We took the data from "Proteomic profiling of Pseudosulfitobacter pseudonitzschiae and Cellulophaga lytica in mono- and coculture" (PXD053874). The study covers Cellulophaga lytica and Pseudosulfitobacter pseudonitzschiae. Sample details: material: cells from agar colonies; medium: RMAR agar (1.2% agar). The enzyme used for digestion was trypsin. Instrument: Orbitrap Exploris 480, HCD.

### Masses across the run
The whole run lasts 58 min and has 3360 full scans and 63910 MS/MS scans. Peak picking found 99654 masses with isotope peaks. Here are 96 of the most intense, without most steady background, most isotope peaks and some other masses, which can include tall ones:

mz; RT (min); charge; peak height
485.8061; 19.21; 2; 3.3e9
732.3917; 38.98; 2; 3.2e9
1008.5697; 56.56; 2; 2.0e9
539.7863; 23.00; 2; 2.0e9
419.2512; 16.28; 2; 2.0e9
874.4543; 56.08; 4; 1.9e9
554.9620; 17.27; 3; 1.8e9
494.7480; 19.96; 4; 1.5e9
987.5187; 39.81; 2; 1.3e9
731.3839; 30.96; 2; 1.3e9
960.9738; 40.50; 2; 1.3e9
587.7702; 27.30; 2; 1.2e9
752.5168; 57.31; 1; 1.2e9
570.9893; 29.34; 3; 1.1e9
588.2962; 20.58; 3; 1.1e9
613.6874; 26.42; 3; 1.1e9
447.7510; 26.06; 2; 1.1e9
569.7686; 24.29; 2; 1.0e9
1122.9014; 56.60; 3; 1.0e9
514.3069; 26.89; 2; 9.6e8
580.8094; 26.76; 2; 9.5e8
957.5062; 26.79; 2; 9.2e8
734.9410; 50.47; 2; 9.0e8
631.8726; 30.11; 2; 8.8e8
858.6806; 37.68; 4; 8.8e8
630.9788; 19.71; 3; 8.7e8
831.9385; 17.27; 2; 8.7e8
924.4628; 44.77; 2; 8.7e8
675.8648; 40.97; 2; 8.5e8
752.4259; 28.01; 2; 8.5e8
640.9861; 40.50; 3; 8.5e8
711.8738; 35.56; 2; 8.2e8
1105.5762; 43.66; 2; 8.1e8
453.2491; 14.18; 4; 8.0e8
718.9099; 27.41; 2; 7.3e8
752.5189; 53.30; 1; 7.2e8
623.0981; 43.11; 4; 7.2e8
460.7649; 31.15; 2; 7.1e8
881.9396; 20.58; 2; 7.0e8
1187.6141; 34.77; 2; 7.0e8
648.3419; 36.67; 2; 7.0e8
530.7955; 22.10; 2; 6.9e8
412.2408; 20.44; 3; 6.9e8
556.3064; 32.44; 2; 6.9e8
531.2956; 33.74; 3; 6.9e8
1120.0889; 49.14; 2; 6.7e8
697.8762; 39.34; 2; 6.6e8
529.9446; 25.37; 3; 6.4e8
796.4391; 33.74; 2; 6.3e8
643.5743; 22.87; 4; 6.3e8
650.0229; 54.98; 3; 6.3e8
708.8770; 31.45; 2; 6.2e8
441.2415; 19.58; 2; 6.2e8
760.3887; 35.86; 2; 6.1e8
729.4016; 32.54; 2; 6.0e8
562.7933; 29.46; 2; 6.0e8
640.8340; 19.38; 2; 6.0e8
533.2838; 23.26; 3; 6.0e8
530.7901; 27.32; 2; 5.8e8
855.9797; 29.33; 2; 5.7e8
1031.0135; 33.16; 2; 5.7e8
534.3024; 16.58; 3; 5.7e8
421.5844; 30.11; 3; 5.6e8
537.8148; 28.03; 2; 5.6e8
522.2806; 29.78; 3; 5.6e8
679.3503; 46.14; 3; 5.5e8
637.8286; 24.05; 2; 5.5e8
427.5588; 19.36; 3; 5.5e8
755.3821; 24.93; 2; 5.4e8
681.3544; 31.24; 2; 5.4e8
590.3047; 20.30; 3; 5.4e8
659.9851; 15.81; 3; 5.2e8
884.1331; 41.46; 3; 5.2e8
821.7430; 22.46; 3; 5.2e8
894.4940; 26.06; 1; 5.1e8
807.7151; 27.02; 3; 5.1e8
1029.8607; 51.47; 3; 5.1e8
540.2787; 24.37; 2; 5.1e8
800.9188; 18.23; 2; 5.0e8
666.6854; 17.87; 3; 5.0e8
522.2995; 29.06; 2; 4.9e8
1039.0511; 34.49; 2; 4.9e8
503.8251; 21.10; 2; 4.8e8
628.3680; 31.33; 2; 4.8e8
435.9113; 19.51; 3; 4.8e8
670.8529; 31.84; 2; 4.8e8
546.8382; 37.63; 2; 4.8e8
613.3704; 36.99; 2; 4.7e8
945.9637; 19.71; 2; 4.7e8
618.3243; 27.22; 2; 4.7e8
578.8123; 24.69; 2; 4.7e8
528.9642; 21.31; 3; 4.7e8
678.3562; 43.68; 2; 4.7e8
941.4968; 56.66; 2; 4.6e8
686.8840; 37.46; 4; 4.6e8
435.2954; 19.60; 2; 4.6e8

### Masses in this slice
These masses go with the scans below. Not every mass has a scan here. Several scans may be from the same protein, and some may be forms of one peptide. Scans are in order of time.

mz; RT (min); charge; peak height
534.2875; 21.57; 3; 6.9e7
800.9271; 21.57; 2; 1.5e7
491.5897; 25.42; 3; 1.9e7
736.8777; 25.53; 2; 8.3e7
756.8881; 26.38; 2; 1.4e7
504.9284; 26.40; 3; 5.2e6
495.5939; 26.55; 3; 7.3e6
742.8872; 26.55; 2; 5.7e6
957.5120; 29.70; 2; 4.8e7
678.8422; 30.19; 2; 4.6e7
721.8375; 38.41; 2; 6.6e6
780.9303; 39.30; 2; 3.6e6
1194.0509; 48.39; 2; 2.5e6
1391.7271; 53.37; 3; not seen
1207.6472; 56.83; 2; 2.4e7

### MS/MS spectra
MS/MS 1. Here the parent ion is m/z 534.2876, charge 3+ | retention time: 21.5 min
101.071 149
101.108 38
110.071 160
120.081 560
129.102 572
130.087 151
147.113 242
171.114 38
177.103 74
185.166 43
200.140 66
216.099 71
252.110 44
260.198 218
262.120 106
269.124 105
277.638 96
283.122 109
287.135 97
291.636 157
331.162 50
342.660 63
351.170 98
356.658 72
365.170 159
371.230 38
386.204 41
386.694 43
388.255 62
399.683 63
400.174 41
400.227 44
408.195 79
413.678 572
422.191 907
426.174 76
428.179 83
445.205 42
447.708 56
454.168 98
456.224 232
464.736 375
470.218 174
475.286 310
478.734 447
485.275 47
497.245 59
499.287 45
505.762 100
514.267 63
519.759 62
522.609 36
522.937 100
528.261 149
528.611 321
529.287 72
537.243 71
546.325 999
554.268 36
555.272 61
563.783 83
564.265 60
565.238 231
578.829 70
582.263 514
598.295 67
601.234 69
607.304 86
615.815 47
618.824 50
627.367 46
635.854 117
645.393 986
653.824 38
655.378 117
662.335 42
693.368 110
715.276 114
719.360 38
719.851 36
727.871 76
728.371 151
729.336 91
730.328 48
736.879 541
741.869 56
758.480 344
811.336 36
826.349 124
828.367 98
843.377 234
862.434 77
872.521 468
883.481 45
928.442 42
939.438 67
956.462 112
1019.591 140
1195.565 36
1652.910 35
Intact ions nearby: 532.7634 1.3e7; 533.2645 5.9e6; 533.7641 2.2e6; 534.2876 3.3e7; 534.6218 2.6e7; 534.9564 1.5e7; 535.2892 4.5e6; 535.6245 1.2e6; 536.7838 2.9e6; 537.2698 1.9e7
Fragment matches:
  101.071 Q immonium
  101.108 a(1)
  110.071 H immonium
  120.081 F immonium
  129.102 y(1)-H2O
  130.087 y(1)-NH3
  147.113 y(1)
  171.114 int. VA
  216.099 int. SQ
  252.110 int. NH
  260.198 y(2)
  262.120 int. FN
  269.124 int. ASQ-H2O
  283.122 b(5)-NH3 2+
  287.135 int. ASQ
  291.636 b(5) 2+
  331.162 b(3)
  356.658 b(6)-NH3 2+
  365.170 b(6) 2+
  371.230 y(3)-NH3
  386.204 int. VASQ
  388.255 y(3)
  413.678 b(7)-NH3 2+
  422.191 b(7) 2+
  428.179 b(4)-NH3
  445.205 b(4)
  454.168 int. SDNH
  470.218 b(8)-NH3 2+
  475.286 y(4)
  478.734 b(8) 2+
  519.759 b(9)-NH3 2+
  528.611 prec-NH3 3+
  546.325 y(5)
  554.268 a(5)
  555.272 b(10)-NH3 2+
  563.783 b(10) 2+
  565.238 b(5)-NH3
  578.829 y(10) 2+
  582.263 b(5)
  598.295 b(11)-H2O 2+
  607.304 b(11) 2+
  635.854 y(11) 2+
  645.393 y(6)
  693.368 y(12) 2+
  719.360 b(13)-NH3 2+
  727.871 b(13) 2+
  728.371 y(13)-NH3 2+
  729.336 b(6)
  736.879 y(13) 2+
  758.480 y(7)
  826.349 b(7)-NH3
  843.377 b(7)
  872.521 y(8)
  939.438 b(8)-NH3
  956.462 b(8)
  1019.591 y(9)
Sequence: KSDNHFNIVASQLK
Assignment confidence: 99%
Next best: -
From: Triosephosphate isomerase (tpiA, F0RGF4)

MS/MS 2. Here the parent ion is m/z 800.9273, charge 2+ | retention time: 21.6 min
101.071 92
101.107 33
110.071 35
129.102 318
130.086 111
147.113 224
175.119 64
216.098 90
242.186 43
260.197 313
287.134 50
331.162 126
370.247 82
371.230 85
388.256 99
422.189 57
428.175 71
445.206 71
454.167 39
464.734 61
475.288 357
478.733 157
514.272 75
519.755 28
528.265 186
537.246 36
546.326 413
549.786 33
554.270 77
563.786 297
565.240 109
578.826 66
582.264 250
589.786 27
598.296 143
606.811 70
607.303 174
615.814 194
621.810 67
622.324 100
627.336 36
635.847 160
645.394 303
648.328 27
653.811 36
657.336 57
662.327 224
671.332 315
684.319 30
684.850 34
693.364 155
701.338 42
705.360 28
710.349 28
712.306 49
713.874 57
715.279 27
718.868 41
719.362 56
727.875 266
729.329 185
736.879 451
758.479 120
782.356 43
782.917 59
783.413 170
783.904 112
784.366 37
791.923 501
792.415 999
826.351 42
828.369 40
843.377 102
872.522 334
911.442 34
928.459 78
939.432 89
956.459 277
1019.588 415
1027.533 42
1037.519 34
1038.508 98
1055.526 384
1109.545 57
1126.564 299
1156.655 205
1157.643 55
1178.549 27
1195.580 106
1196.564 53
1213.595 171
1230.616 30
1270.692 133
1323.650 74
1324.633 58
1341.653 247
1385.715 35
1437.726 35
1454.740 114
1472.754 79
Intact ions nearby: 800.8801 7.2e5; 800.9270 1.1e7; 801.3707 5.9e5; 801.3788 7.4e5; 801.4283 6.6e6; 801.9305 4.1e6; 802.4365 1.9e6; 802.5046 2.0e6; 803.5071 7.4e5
Same neutral mass as scan 1, at another charge and at about the same time. Shared peaks include that scan's y(6), y(7), y(8), y(9), y(10) 2+, y(11) 2+, y(12) 2+ and y(13) 2+.
Fragment matches:
  101.071 Q immonium
  101.107 a(1)
  110.071 H immonium
  129.102 y(1)-H2O
  130.086 y(1)-NH3
  147.113 y(1)
  216.098 int. SQ
  242.186 y(2)-H2O
  260.197 y(2)
  287.134 int. ASQ
  331.162 b(3)
  370.247 y(3)-H2O
  371.230 y(3)-NH3
  388.256 y(3)
  422.189 b(7) 2+
  428.175 b(4)-NH3
  445.206 b(4)
  454.167 int. SDNH
  475.288 y(4)
  478.733 b(8) 2+
  519.755 b(9)-NH3 2+
  528.265 b(9) 2+
  546.326 y(5)
  554.270 a(5)
  563.786 b(10) 2+
  565.240 b(5)-NH3
  578.826 y(10) 2+
  582.264 b(5)
  598.296 b(11)-H2O 2+
  607.303 b(11) 2+
  627.336 y(11)-NH3 2+
  635.847 y(11) 2+
  645.394 y(6)
  662.327 b(12)-H2O 2+
  671.332 b(12) 2+
  684.850 y(12)-NH3 2+
  693.364 y(12) 2+
  701.338 a(6)
  712.306 b(6)-NH3
  718.868 b(13)-H2O 2+
  719.362 b(13)-NH3 2+
  727.875 b(13) 2+
  729.329 b(6)
  736.879 y(13) 2+
  758.479 y(7)
  791.923 prec-H2O 2+
  792.415 prec-NH3 2+
  826.351 b(7)-NH3
  843.377 b(7)
  872.522 y(8)
  928.459 a(8)
  939.432 b(8)-NH3
  956.459 b(8)
  1019.588 y(9)
  1027.533 a(9)
  1037.519 b(9)-H2O
  1038.508 b(9)-NH3
  1055.526 b(9)
  1109.545 b(10)-NH3
  1126.564 b(10)
  1156.655 y(10)
  1195.580 b(11)-H2O
  1196.564 b(11)-NH3
  1213.595 b(11)
  1270.692 y(11)
  1323.650 b(12)-H2O
  1324.633 b(12)-NH3
  1341.653 b(12)
  1385.715 y(12)
  1437.726 b(13)-NH3
  1454.740 b(13)
  1472.754 y(13)
Sequence: KSDNHFNIVASQLK
Assignment confidence: 99%
Next best: -
From: Triosephosphate isomerase (tpiA, F0RGF4)

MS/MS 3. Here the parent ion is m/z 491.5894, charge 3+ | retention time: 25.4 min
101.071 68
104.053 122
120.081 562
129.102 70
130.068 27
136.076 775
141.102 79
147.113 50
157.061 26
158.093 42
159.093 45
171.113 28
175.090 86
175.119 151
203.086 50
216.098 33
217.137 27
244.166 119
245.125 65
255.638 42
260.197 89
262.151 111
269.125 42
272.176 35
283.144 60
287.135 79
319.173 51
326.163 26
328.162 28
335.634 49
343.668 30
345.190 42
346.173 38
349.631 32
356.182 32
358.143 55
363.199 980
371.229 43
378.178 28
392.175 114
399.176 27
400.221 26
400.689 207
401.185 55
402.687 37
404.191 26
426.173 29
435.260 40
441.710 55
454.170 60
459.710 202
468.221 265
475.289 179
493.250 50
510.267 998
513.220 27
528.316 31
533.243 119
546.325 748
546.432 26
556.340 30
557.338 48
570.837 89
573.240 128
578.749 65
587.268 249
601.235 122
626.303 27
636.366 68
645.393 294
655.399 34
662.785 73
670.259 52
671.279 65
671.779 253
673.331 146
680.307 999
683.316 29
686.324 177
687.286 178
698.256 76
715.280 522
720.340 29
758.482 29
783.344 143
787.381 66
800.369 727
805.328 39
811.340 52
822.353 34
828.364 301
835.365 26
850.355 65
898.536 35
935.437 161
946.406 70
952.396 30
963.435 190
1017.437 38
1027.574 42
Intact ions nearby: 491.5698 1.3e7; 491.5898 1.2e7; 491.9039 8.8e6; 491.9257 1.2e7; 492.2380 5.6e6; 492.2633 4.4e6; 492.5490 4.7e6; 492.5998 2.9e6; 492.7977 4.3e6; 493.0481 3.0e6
Compared with scan 2, this peptide measures about 128.09 Da lighter. The peaks in common include that scan's y(1), y(2), y(4), y(5), y(6) and y(7). Moved by the same mass, divided by the ion's charge: scan 2's b(5) to 454.170 (b(4) here), b(6) to 601.235 (b(5) here), b(7) to 715.280 (b(6) here), b(7) 2+ to 358.143 (b(6) 2+ here), b(8) to 828.364 (b(7) here).
Fragment matches:
  101.071 Q immonium
  120.081 F immonium
  129.102 y(1)-H2O
  147.113 y(1)
  260.197 y(2)
  269.125 int. ASQ-H2O
  287.135 int. ASQ
  349.631 b(6)-NH3 2+
  358.143 b(6) 2+
  371.229 y(3)-NH3
  399.176 int. NHF
  400.221 int. ASQL
  426.173 a(4)
  454.170 b(4)
  475.289 y(4)
  513.220 int. NHFN
  528.316 y(5)-H2O
  546.325 y(5)
  573.240 a(5)
  601.235 b(5)
  645.393 y(6)
  687.286 a(6)
  698.256 b(6)-NH3
  715.280 b(6)
  758.482 y(7)
  811.340 b(7)-NH3
  828.364 b(7)
Sequence: SDNHFNIVASQLK
Assignment confidence: 99%
Next best: -
From: Triosephosphate isomerase (tpiA, F0RGF4)
Another precursor seems to contribute: IWRDDNYFTSR/3 at m/z 491.57, with y(1) 175.119, y(2) 262.151, y(3) 363.199, y(4) 510.267, y(5) 673.331, b(5) 686.324, b(6) 800.369, b(7) 963.435

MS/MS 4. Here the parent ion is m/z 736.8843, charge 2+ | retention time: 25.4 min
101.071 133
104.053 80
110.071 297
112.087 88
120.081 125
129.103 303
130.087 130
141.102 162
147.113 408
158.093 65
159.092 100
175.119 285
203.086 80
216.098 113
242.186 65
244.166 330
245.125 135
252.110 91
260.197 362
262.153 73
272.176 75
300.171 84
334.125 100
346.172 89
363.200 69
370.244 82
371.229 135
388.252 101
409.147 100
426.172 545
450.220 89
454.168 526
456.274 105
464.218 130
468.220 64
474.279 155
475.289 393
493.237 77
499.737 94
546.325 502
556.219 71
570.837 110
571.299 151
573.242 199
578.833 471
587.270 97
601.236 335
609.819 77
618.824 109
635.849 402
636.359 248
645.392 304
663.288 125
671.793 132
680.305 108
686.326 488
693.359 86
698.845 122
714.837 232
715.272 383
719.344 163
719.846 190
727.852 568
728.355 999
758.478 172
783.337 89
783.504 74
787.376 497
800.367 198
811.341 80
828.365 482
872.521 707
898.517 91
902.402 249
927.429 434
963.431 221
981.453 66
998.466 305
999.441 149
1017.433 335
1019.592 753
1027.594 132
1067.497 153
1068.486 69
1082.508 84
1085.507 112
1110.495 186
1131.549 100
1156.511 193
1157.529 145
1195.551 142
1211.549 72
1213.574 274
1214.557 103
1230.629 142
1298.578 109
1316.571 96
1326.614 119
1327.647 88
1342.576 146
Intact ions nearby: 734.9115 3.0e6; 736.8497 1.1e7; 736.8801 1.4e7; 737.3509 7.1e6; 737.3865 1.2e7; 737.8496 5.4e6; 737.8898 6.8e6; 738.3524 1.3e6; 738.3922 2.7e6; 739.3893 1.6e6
Same neutral mass as scan 3, in a different charge state and at about the same time. Shared peaks include that scan's b(6), b(7), y(1), y(2), y(4), y(5), y(6) and y(7).
Fragment matches:
  101.071 Q immonium
  110.071 H immonium
  120.081 F immonium
  129.103 y(1)-H2O
  130.087 y(1)-NH3
  147.113 y(1)
  216.098 int. SQ
  242.186 y(2)-H2O
  252.110 int. NH
  260.197 y(2)
  370.244 y(3)-H2O
  371.229 y(3)-NH3
  388.252 y(3)
  426.172 a(4)
  454.168 b(4)
  464.218 b(8) 2+
  475.289 y(4)
  499.737 b(9) 2+
  546.325 y(5)
  573.242 a(5)
  578.833 y(10) 2+
  601.236 b(5)
  635.849 y(11) 2+
  645.392 y(6)
  693.359 y(12) 2+
  715.272 b(6)
  728.355 prec-NH3 2+
  758.478 y(7)
  811.341 b(7)-NH3
  828.365 b(7)
  872.521 y(8)
  927.429 b(8)
  981.453 b(9)-NH3
  998.466 b(9)
  1019.592 y(9)
  1067.497 b(10)-H2O
  1068.486 b(10)-NH3
  1085.507 b(10)
  1195.551 b(11)-H2O
  1213.574 b(11)
Sequence: SDNHFNIVASQLK
Assignment confidence: 90%
Next best: -
From: Triosephosphate isomerase (tpiA, F0RGF4)
Another precursor seems to contribute: IWRDDNYFTSR/2 at m/z 736.85, with y(1) 175.119, y(2) 262.153, b(2) 300.171, y(3) 363.200, b(3) 456.274, b(4) 571.299, b(5) 686.326, y(6) 787.376, b(6) 800.367, y(7) 902.402, b(7) 963.431, y(8) 1017.433, b(8) 1110.495, b(9) 1211.549, b(10) 1298.578

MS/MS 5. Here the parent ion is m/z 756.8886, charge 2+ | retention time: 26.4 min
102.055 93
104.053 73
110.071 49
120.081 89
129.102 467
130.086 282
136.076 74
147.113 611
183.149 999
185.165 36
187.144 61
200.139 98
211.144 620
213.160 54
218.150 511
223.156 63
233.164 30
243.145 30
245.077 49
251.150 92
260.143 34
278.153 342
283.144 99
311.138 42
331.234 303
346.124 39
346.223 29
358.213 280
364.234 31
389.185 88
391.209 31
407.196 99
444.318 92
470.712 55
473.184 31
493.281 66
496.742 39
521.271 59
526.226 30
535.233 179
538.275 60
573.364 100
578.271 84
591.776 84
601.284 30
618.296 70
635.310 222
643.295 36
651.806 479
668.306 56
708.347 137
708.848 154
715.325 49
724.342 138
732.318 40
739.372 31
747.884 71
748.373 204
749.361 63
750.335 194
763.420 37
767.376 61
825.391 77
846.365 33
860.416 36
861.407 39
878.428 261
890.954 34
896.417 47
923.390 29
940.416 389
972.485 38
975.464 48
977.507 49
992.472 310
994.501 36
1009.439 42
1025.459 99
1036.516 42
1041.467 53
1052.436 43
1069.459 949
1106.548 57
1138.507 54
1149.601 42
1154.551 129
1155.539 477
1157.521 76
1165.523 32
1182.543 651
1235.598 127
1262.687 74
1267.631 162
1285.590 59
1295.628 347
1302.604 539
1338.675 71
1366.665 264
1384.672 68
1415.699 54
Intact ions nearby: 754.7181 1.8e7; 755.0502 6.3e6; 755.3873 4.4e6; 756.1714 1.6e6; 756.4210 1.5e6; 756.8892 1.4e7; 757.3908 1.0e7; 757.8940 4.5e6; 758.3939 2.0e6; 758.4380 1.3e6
Fragment matches:
  102.055 E immonium
  120.081 F immonium
  129.102 y(1)-H2O
  130.086 y(1)-NH3
  136.076 Y immonium
  147.113 y(1)
  200.139 y(2)-H2O
  218.150 y(2)
  245.077 int. DE
  283.144 int. YF-CO
  311.138 int. YF
  331.234 y(3)
  346.124 int. ETD
  391.209 b(3)
  444.318 y(4)
  470.712 b(8) 2+
  526.226 b(9)-H2O 2+
  535.233 b(9) 2+
  538.275 b(4)
  573.364 y(5)
  578.271 b(5)-NH3
  591.776 b(10) 2+
  724.342 b(6)
  747.884 prec-H2O 2+
  748.373 prec-NH3 2+
  825.391 b(7)
  923.390 b(8)-NH3
  940.416 b(8)
  1041.467 a(9)
  1052.436 b(9)-NH3
  1069.459 b(9)
  1154.551 a(10)
  1165.523 b(10)-NH3
  1182.543 b(10)
  1267.631 y(11)-H2O
  1295.628 b(11)
  1338.675 a(12)
  1366.665 b(12)
Sequence: RAYFGETDEILAK
Assignment confidence: 99%
Next best: -
From: Triosephosphate isomerase (tpiA, F0RGF4)

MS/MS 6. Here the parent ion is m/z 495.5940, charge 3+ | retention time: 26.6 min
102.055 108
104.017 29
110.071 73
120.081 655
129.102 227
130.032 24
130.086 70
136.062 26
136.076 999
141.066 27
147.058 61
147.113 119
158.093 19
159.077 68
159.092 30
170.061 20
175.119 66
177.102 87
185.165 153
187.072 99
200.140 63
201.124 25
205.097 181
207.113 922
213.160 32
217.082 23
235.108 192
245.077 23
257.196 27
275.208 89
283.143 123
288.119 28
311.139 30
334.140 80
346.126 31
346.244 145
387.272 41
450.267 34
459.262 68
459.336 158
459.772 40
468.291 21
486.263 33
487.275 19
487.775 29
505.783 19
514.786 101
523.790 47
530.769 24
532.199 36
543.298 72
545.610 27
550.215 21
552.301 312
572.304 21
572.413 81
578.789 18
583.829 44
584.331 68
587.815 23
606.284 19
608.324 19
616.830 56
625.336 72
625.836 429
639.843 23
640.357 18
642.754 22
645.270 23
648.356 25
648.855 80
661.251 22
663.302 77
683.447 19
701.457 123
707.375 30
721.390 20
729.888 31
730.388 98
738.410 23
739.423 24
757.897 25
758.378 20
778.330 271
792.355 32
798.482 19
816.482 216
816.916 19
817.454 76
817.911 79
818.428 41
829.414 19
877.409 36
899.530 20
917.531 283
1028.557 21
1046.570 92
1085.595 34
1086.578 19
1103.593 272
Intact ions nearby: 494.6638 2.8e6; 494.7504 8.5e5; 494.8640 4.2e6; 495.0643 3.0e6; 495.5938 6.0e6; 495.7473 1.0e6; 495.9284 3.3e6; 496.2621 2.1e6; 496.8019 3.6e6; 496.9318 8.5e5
Fragment matches:
  102.055 E immonium
  120.081 F immonium
  129.102 y(1)-H2O
  130.086 y(1)-NH3
  136.076 Y immonium
  147.113 y(1)
  159.077 int. GE-CO
  177.102 int. FG-CO
  187.072 int. GE
  200.140 int. AK
  205.097 int. FG
  207.113 a(2)
  217.082 int. TD
  235.108 b(2)
  245.077 int. DE
  257.196 y(2)-H2O
  275.208 y(2)
  283.143 int. YF-CO
  288.119 int. GET
  311.139 int. YF
  334.140 int. FGE
  346.126 int. ETD
  346.244 y(3)
  450.267 y(8)-H2O 2+
  514.786 y(9)-H2O 2+
  523.790 y(9) 2+
  543.298 y(10)-H2O 2+
  552.301 y(10) 2+
  572.413 y(5)
  616.830 y(11)-H2O 2+
  625.836 y(11) 2+
  683.447 y(6)-H2O
  701.457 y(6)
  816.482 y(7)
  917.531 y(8)
  1028.557 y(9)-H2O
  1046.570 y(9)
  1086.578 y(10)-NH3
  1103.593 y(10)
Sequence: AYFGETDEILAKK
Assignment confidence: 99%
Next best: -
From: Triosephosphate isomerase (tpiA, F0RGF4)

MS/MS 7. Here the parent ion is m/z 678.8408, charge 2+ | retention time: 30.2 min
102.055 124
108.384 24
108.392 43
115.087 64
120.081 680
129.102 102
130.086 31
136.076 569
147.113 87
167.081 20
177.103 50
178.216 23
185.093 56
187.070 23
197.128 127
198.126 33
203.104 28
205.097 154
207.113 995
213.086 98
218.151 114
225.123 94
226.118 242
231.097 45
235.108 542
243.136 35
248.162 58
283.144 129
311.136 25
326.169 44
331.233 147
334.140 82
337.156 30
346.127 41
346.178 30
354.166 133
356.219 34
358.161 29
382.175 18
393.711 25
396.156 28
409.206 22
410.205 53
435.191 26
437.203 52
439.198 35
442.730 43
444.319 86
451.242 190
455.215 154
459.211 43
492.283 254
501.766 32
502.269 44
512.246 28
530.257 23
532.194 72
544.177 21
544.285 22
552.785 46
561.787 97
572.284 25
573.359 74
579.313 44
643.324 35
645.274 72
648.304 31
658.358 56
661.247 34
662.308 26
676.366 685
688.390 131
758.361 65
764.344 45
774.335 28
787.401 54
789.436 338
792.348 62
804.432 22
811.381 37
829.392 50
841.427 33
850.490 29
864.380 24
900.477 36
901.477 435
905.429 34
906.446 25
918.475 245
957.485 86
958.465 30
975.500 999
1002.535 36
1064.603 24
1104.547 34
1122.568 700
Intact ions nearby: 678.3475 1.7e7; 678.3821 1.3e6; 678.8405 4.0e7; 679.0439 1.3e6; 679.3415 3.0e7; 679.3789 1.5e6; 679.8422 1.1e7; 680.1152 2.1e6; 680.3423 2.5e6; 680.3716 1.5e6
Relative to scan 6, this peptide measures about 128.09 Da lighter. The peaks in common include that scan's b(2) and y(1). Shifted by that mass: scan 6's y(3) to 218.151 (y(2) here), y(5) to 444.319 (y(4) here), y(6) to 573.359 (y(5) here), y(7) to 688.390 (y(6) here), y(8) to 789.436 (y(7) here).
Fragment matches:
  102.055 E immonium
  120.081 F immonium
  129.102 y(1)-H2O
  130.086 y(1)-NH3
  136.076 Y immonium
  147.113 y(1)
  177.103 int. FG-CO
  187.070 int. GE
  203.104 int. ET-CO
  205.097 int. FG
  207.113 a(2)
  213.086 int. ET-H2O
  218.151 y(2)
  225.123 int. EI-H2O
  231.097 int. ET
  235.108 b(2)
  243.136 int. EI
  283.144 int. YF-CO
  311.136 int. YF
  331.233 y(3)
  334.140 int. FGE
  346.127 int. ETD
  356.219 int. EIL
  358.161 int. DEI
  382.175 b(3)
  435.191 int. FGET
  439.198 b(4)
  444.319 y(4)
  459.211 int. TDEI
  552.785 y(10)-H2O 2+
  561.787 y(10) 2+
  573.359 y(5)
  643.324 y(11) 2+
  688.390 y(6)
  789.436 y(7)
  900.477 y(8)-H2O
  918.475 y(8)
  957.485 y(9)-H2O
  958.465 y(9)-NH3
  975.500 y(9)
  1104.547 y(10)-H2O
  1122.568 y(10)
Sequence: AYFGETDEILAK
Assignment confidence: 99%
Next best: -
From: Triosephosphate isomerase (tpiA, F0RGF4)

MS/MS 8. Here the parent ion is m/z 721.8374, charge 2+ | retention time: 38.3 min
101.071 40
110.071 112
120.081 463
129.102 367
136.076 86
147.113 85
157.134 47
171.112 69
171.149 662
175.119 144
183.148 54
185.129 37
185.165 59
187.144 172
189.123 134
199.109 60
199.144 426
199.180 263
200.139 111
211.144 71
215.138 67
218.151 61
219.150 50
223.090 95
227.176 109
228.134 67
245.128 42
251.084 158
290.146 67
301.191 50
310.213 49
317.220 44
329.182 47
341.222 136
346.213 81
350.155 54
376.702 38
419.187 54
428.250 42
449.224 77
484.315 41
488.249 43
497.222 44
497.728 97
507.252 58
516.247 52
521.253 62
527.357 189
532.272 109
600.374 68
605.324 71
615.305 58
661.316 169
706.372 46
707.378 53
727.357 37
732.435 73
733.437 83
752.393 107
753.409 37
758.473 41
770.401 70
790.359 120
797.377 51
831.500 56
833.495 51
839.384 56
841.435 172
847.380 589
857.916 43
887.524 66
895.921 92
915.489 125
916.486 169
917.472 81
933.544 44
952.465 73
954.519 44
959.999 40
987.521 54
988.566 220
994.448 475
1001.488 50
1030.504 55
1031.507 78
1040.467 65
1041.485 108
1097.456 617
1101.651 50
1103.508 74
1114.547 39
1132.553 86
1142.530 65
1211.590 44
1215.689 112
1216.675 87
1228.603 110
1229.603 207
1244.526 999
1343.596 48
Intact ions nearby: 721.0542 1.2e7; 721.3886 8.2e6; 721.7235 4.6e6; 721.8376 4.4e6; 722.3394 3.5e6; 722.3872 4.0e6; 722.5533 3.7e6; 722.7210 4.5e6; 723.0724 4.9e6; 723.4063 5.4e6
Fragment matches:
  120.081 F immonium
  171.149 a(2)
  175.119 y(1)
  199.144 b(2)
  223.090 int. FC-CO
  251.084 int. FC
  290.146 y(2)
  346.213 b(3)
  350.155 int. VFC
  419.187 y(3)
  449.224 b(4)
  497.222 int. VFCF
  497.728 y(8) 2+
  532.272 y(4)
  661.316 y(5)
  790.359 y(6)
  847.380 y(7)
  994.448 y(8)
  1097.456 y(9)
  1244.526 y(10)
  1343.596 y(11)
Sequence: VVFCFGEELEDR
Assignment confidence: 90%
Next best: -
From: Triosephosphate isomerase (tpiA, F0RGF4)

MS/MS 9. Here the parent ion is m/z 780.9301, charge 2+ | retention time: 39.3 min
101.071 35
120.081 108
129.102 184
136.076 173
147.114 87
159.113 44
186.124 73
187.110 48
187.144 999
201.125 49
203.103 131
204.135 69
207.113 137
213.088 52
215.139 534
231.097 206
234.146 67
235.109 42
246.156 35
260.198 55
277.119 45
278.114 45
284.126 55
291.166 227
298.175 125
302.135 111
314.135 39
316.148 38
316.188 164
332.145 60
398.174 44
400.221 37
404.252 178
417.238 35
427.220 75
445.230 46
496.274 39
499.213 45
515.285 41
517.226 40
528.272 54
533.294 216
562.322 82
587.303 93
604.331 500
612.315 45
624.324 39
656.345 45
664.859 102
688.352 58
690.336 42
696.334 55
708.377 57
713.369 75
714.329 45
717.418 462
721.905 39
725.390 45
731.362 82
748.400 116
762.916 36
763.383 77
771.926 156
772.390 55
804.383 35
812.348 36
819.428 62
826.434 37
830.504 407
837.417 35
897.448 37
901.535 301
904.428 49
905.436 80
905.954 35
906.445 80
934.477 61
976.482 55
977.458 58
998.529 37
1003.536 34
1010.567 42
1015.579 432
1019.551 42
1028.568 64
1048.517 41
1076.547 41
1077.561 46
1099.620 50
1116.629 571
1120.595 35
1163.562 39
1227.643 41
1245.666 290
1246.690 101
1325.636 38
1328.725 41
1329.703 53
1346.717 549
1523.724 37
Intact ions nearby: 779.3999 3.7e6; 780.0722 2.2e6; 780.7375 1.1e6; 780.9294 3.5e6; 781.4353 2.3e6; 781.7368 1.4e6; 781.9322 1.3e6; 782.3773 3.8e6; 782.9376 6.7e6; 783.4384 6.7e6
Fragment matches:
  129.102 y(1)-H2O
  147.114 y(1)
  186.124 y(2)-H2O
  187.110 y(2)-NH3
  187.144 a(2)
  201.125 int. LS
  203.103 int. TE-CO
  204.135 y(2)
  213.088 int. TE-H2O
  215.139 b(2)
  231.097 int. TE
  291.166 y(3)
  298.175 b(3)-H2O
  314.135 int. TET-H2O
  316.188 b(3)
  332.145 int. TET
  400.221 int. TNAL
  404.252 y(4)
  417.238 a(4)
  427.220 b(4)-H2O
  445.230 b(4)
  515.285 y(5)-H2O
  528.272 b(5)-H2O
  533.294 y(5)
  587.303 y(6)-NH3
  604.331 y(6)
  664.859 y(13)-H2O 2+
  714.329 b(7)-NH3
  717.418 y(7)
  731.362 b(7)
  771.926 prec-H2O 2+
  826.434 b(8)-H2O
  830.504 y(8)
  901.535 y(9)
  1010.567 b(10)-H2O
  1015.579 y(10)
  1028.568 b(10)
  1116.629 y(11)
  1227.643 y(12)-H2O
  1245.666 y(12)
  1328.725 y(13)-H2O
  1329.703 y(13)-NH3
  1346.717 y(13)
Sequence: TLTETNALLAELSGK
Assignment confidence: 99%
Next best: -
From: Triosephosphate isomerase (tpiA, F0RGF4)

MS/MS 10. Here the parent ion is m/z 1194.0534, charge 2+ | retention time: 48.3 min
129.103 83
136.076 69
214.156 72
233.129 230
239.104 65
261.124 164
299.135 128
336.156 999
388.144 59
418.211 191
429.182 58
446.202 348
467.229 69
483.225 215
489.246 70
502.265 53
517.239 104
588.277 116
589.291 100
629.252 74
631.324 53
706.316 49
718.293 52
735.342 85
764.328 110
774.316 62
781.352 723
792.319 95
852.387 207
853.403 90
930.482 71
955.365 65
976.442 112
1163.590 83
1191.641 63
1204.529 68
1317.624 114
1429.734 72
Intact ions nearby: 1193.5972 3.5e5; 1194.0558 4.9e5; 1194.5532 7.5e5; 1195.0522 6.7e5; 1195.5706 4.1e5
Fragment matches: -
Sequence: no confident match

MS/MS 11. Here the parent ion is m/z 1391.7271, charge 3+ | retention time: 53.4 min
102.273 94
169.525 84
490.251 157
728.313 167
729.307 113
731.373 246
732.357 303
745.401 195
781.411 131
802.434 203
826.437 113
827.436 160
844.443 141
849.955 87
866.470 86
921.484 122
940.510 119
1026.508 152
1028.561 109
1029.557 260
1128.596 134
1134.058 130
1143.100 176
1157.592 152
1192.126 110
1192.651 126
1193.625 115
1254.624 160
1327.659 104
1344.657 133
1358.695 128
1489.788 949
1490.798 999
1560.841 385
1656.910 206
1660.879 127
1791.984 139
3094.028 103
Fragment matches:
  490.251 y(4)
  745.401 y(14) 2+
  802.434 y(8)
  826.437 b(8)-H2O
  844.443 b(8)
  940.510 b(9)-NH3
  1028.561 b(10)
  1029.557 y(10)
  1134.058 b(22)-NH3 2+
  1157.592 b(11)
  1192.126 b(23) 2+
  1489.788 y(14)
  1490.798 y(14) M+1
  1560.841 y(15)
Sequence: TLTETNALLAELSGKLPDTDAEVMVAPTYVNLAAAVEDVK
Assignment confidence: 60%
Next best: -
From: Triosephosphate isomerase (tpiA, F0RGF4), if the peptide is right

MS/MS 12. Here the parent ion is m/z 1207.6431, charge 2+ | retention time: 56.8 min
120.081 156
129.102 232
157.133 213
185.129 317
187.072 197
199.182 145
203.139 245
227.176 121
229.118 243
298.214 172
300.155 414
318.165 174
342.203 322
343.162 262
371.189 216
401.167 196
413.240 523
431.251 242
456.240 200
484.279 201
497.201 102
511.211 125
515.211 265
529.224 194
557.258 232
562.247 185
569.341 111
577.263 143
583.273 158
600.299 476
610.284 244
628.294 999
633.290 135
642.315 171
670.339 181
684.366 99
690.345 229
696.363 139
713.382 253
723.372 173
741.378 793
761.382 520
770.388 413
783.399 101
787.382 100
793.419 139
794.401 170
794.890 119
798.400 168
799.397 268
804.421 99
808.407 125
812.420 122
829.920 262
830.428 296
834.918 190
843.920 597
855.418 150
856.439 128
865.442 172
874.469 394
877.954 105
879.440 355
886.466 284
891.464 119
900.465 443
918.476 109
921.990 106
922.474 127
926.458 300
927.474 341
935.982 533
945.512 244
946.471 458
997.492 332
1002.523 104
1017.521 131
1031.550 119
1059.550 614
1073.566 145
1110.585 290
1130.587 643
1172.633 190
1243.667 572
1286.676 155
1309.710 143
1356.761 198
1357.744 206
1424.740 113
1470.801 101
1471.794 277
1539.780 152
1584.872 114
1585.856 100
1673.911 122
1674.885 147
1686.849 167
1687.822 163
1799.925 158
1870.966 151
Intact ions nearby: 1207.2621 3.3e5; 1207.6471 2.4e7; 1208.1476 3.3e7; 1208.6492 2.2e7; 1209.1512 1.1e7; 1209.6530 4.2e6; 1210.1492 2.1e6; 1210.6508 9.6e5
Fragment matches:
  120.081 F immonium
  185.129 y(2)-H2O
  187.072 b(2)
  199.182 int. LI-CO
  203.139 y(2)
  227.176 int. LI
  229.118 int. ID
  298.214 int. IAI
  300.155 y(3)-H2O
  318.165 y(3)
  342.203 int. IID
  343.162 int. DGGL
  401.167 b(4)
  413.240 y(4)-H2O
  431.251 y(4)
  497.201 b(6)-H2O
  515.211 b(6)
  600.299 a(7)
  610.284 b(7)-H2O
  628.294 b(7)
  713.382 a(8)
  723.372 b(8)-H2O
  741.378 b(8)
  761.382 b(17)-H2O 2+
  770.388 b(17) 2+
  798.400 b(9)
  834.918 b(18)-H2O 2+
  843.920 b(18) 2+
  855.418 b(10)
  891.464 b(19)-H2O 2+
  900.465 b(19) 2+
  926.458 b(11)
  927.474 b(20)-NH3 2+
  935.982 b(20) 2+
  997.492 b(12)
  1110.585 b(13)
  1309.710 b(15)
  1424.740 b(16)
  1471.794 y(14)-NH3
  1539.780 b(17)
  1673.911 y(17)
  1686.849 b(18)
  1799.925 b(19)
  1870.966 b(20)
Sequence: ADVDGGLIGGAALKADDFIAIIDAI
Assignment confidence: 99%
Next best: -
From: Triosephosphate isomerase (tpiA, F0RGF4)

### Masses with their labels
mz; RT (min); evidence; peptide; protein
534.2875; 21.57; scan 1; KSDNHFNIVASQLK; tpiA
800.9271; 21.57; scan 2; KSDNHFNIVASQLK; tpiA
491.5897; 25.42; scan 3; SDNHFNIVASQLK; tpiA
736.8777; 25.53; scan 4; SDNHFNIVASQLK; tpiA
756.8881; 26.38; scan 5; RAYFGETDEILAK; tpiA
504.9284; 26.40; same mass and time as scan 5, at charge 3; RAYFGETDEILAK; tpiA
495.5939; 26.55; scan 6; AYFGETDEILAKK; tpiA
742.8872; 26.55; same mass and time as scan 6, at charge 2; AYFGETDEILAKK; tpiA
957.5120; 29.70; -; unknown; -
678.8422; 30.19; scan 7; AYFGETDEILAK; tpiA
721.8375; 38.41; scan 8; VVFCFGEELEDR; tpiA
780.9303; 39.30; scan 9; TLTETNALLAELSGK; tpiA
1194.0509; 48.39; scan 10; unknown; -
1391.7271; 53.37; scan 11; TLTETNALLAELSGKLPDTDAEVMVAPTYVNLAAAVEDVK (uncertain); tpiA, if the peptide is right
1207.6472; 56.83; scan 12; ADVDGGLIGGAALKADDFIAIIDAI; tpiA

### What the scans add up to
- Scans 1, 2, 3, 4, 5, 6, 7, 8, 9 and 12: 8 peptides of Triosephosphate isomerase (tpiA, F0RGF4). These scans cover residues 15-29, 98-111, 122-147 and 225-249 of its 249 residues. Scan 11 may belong here too.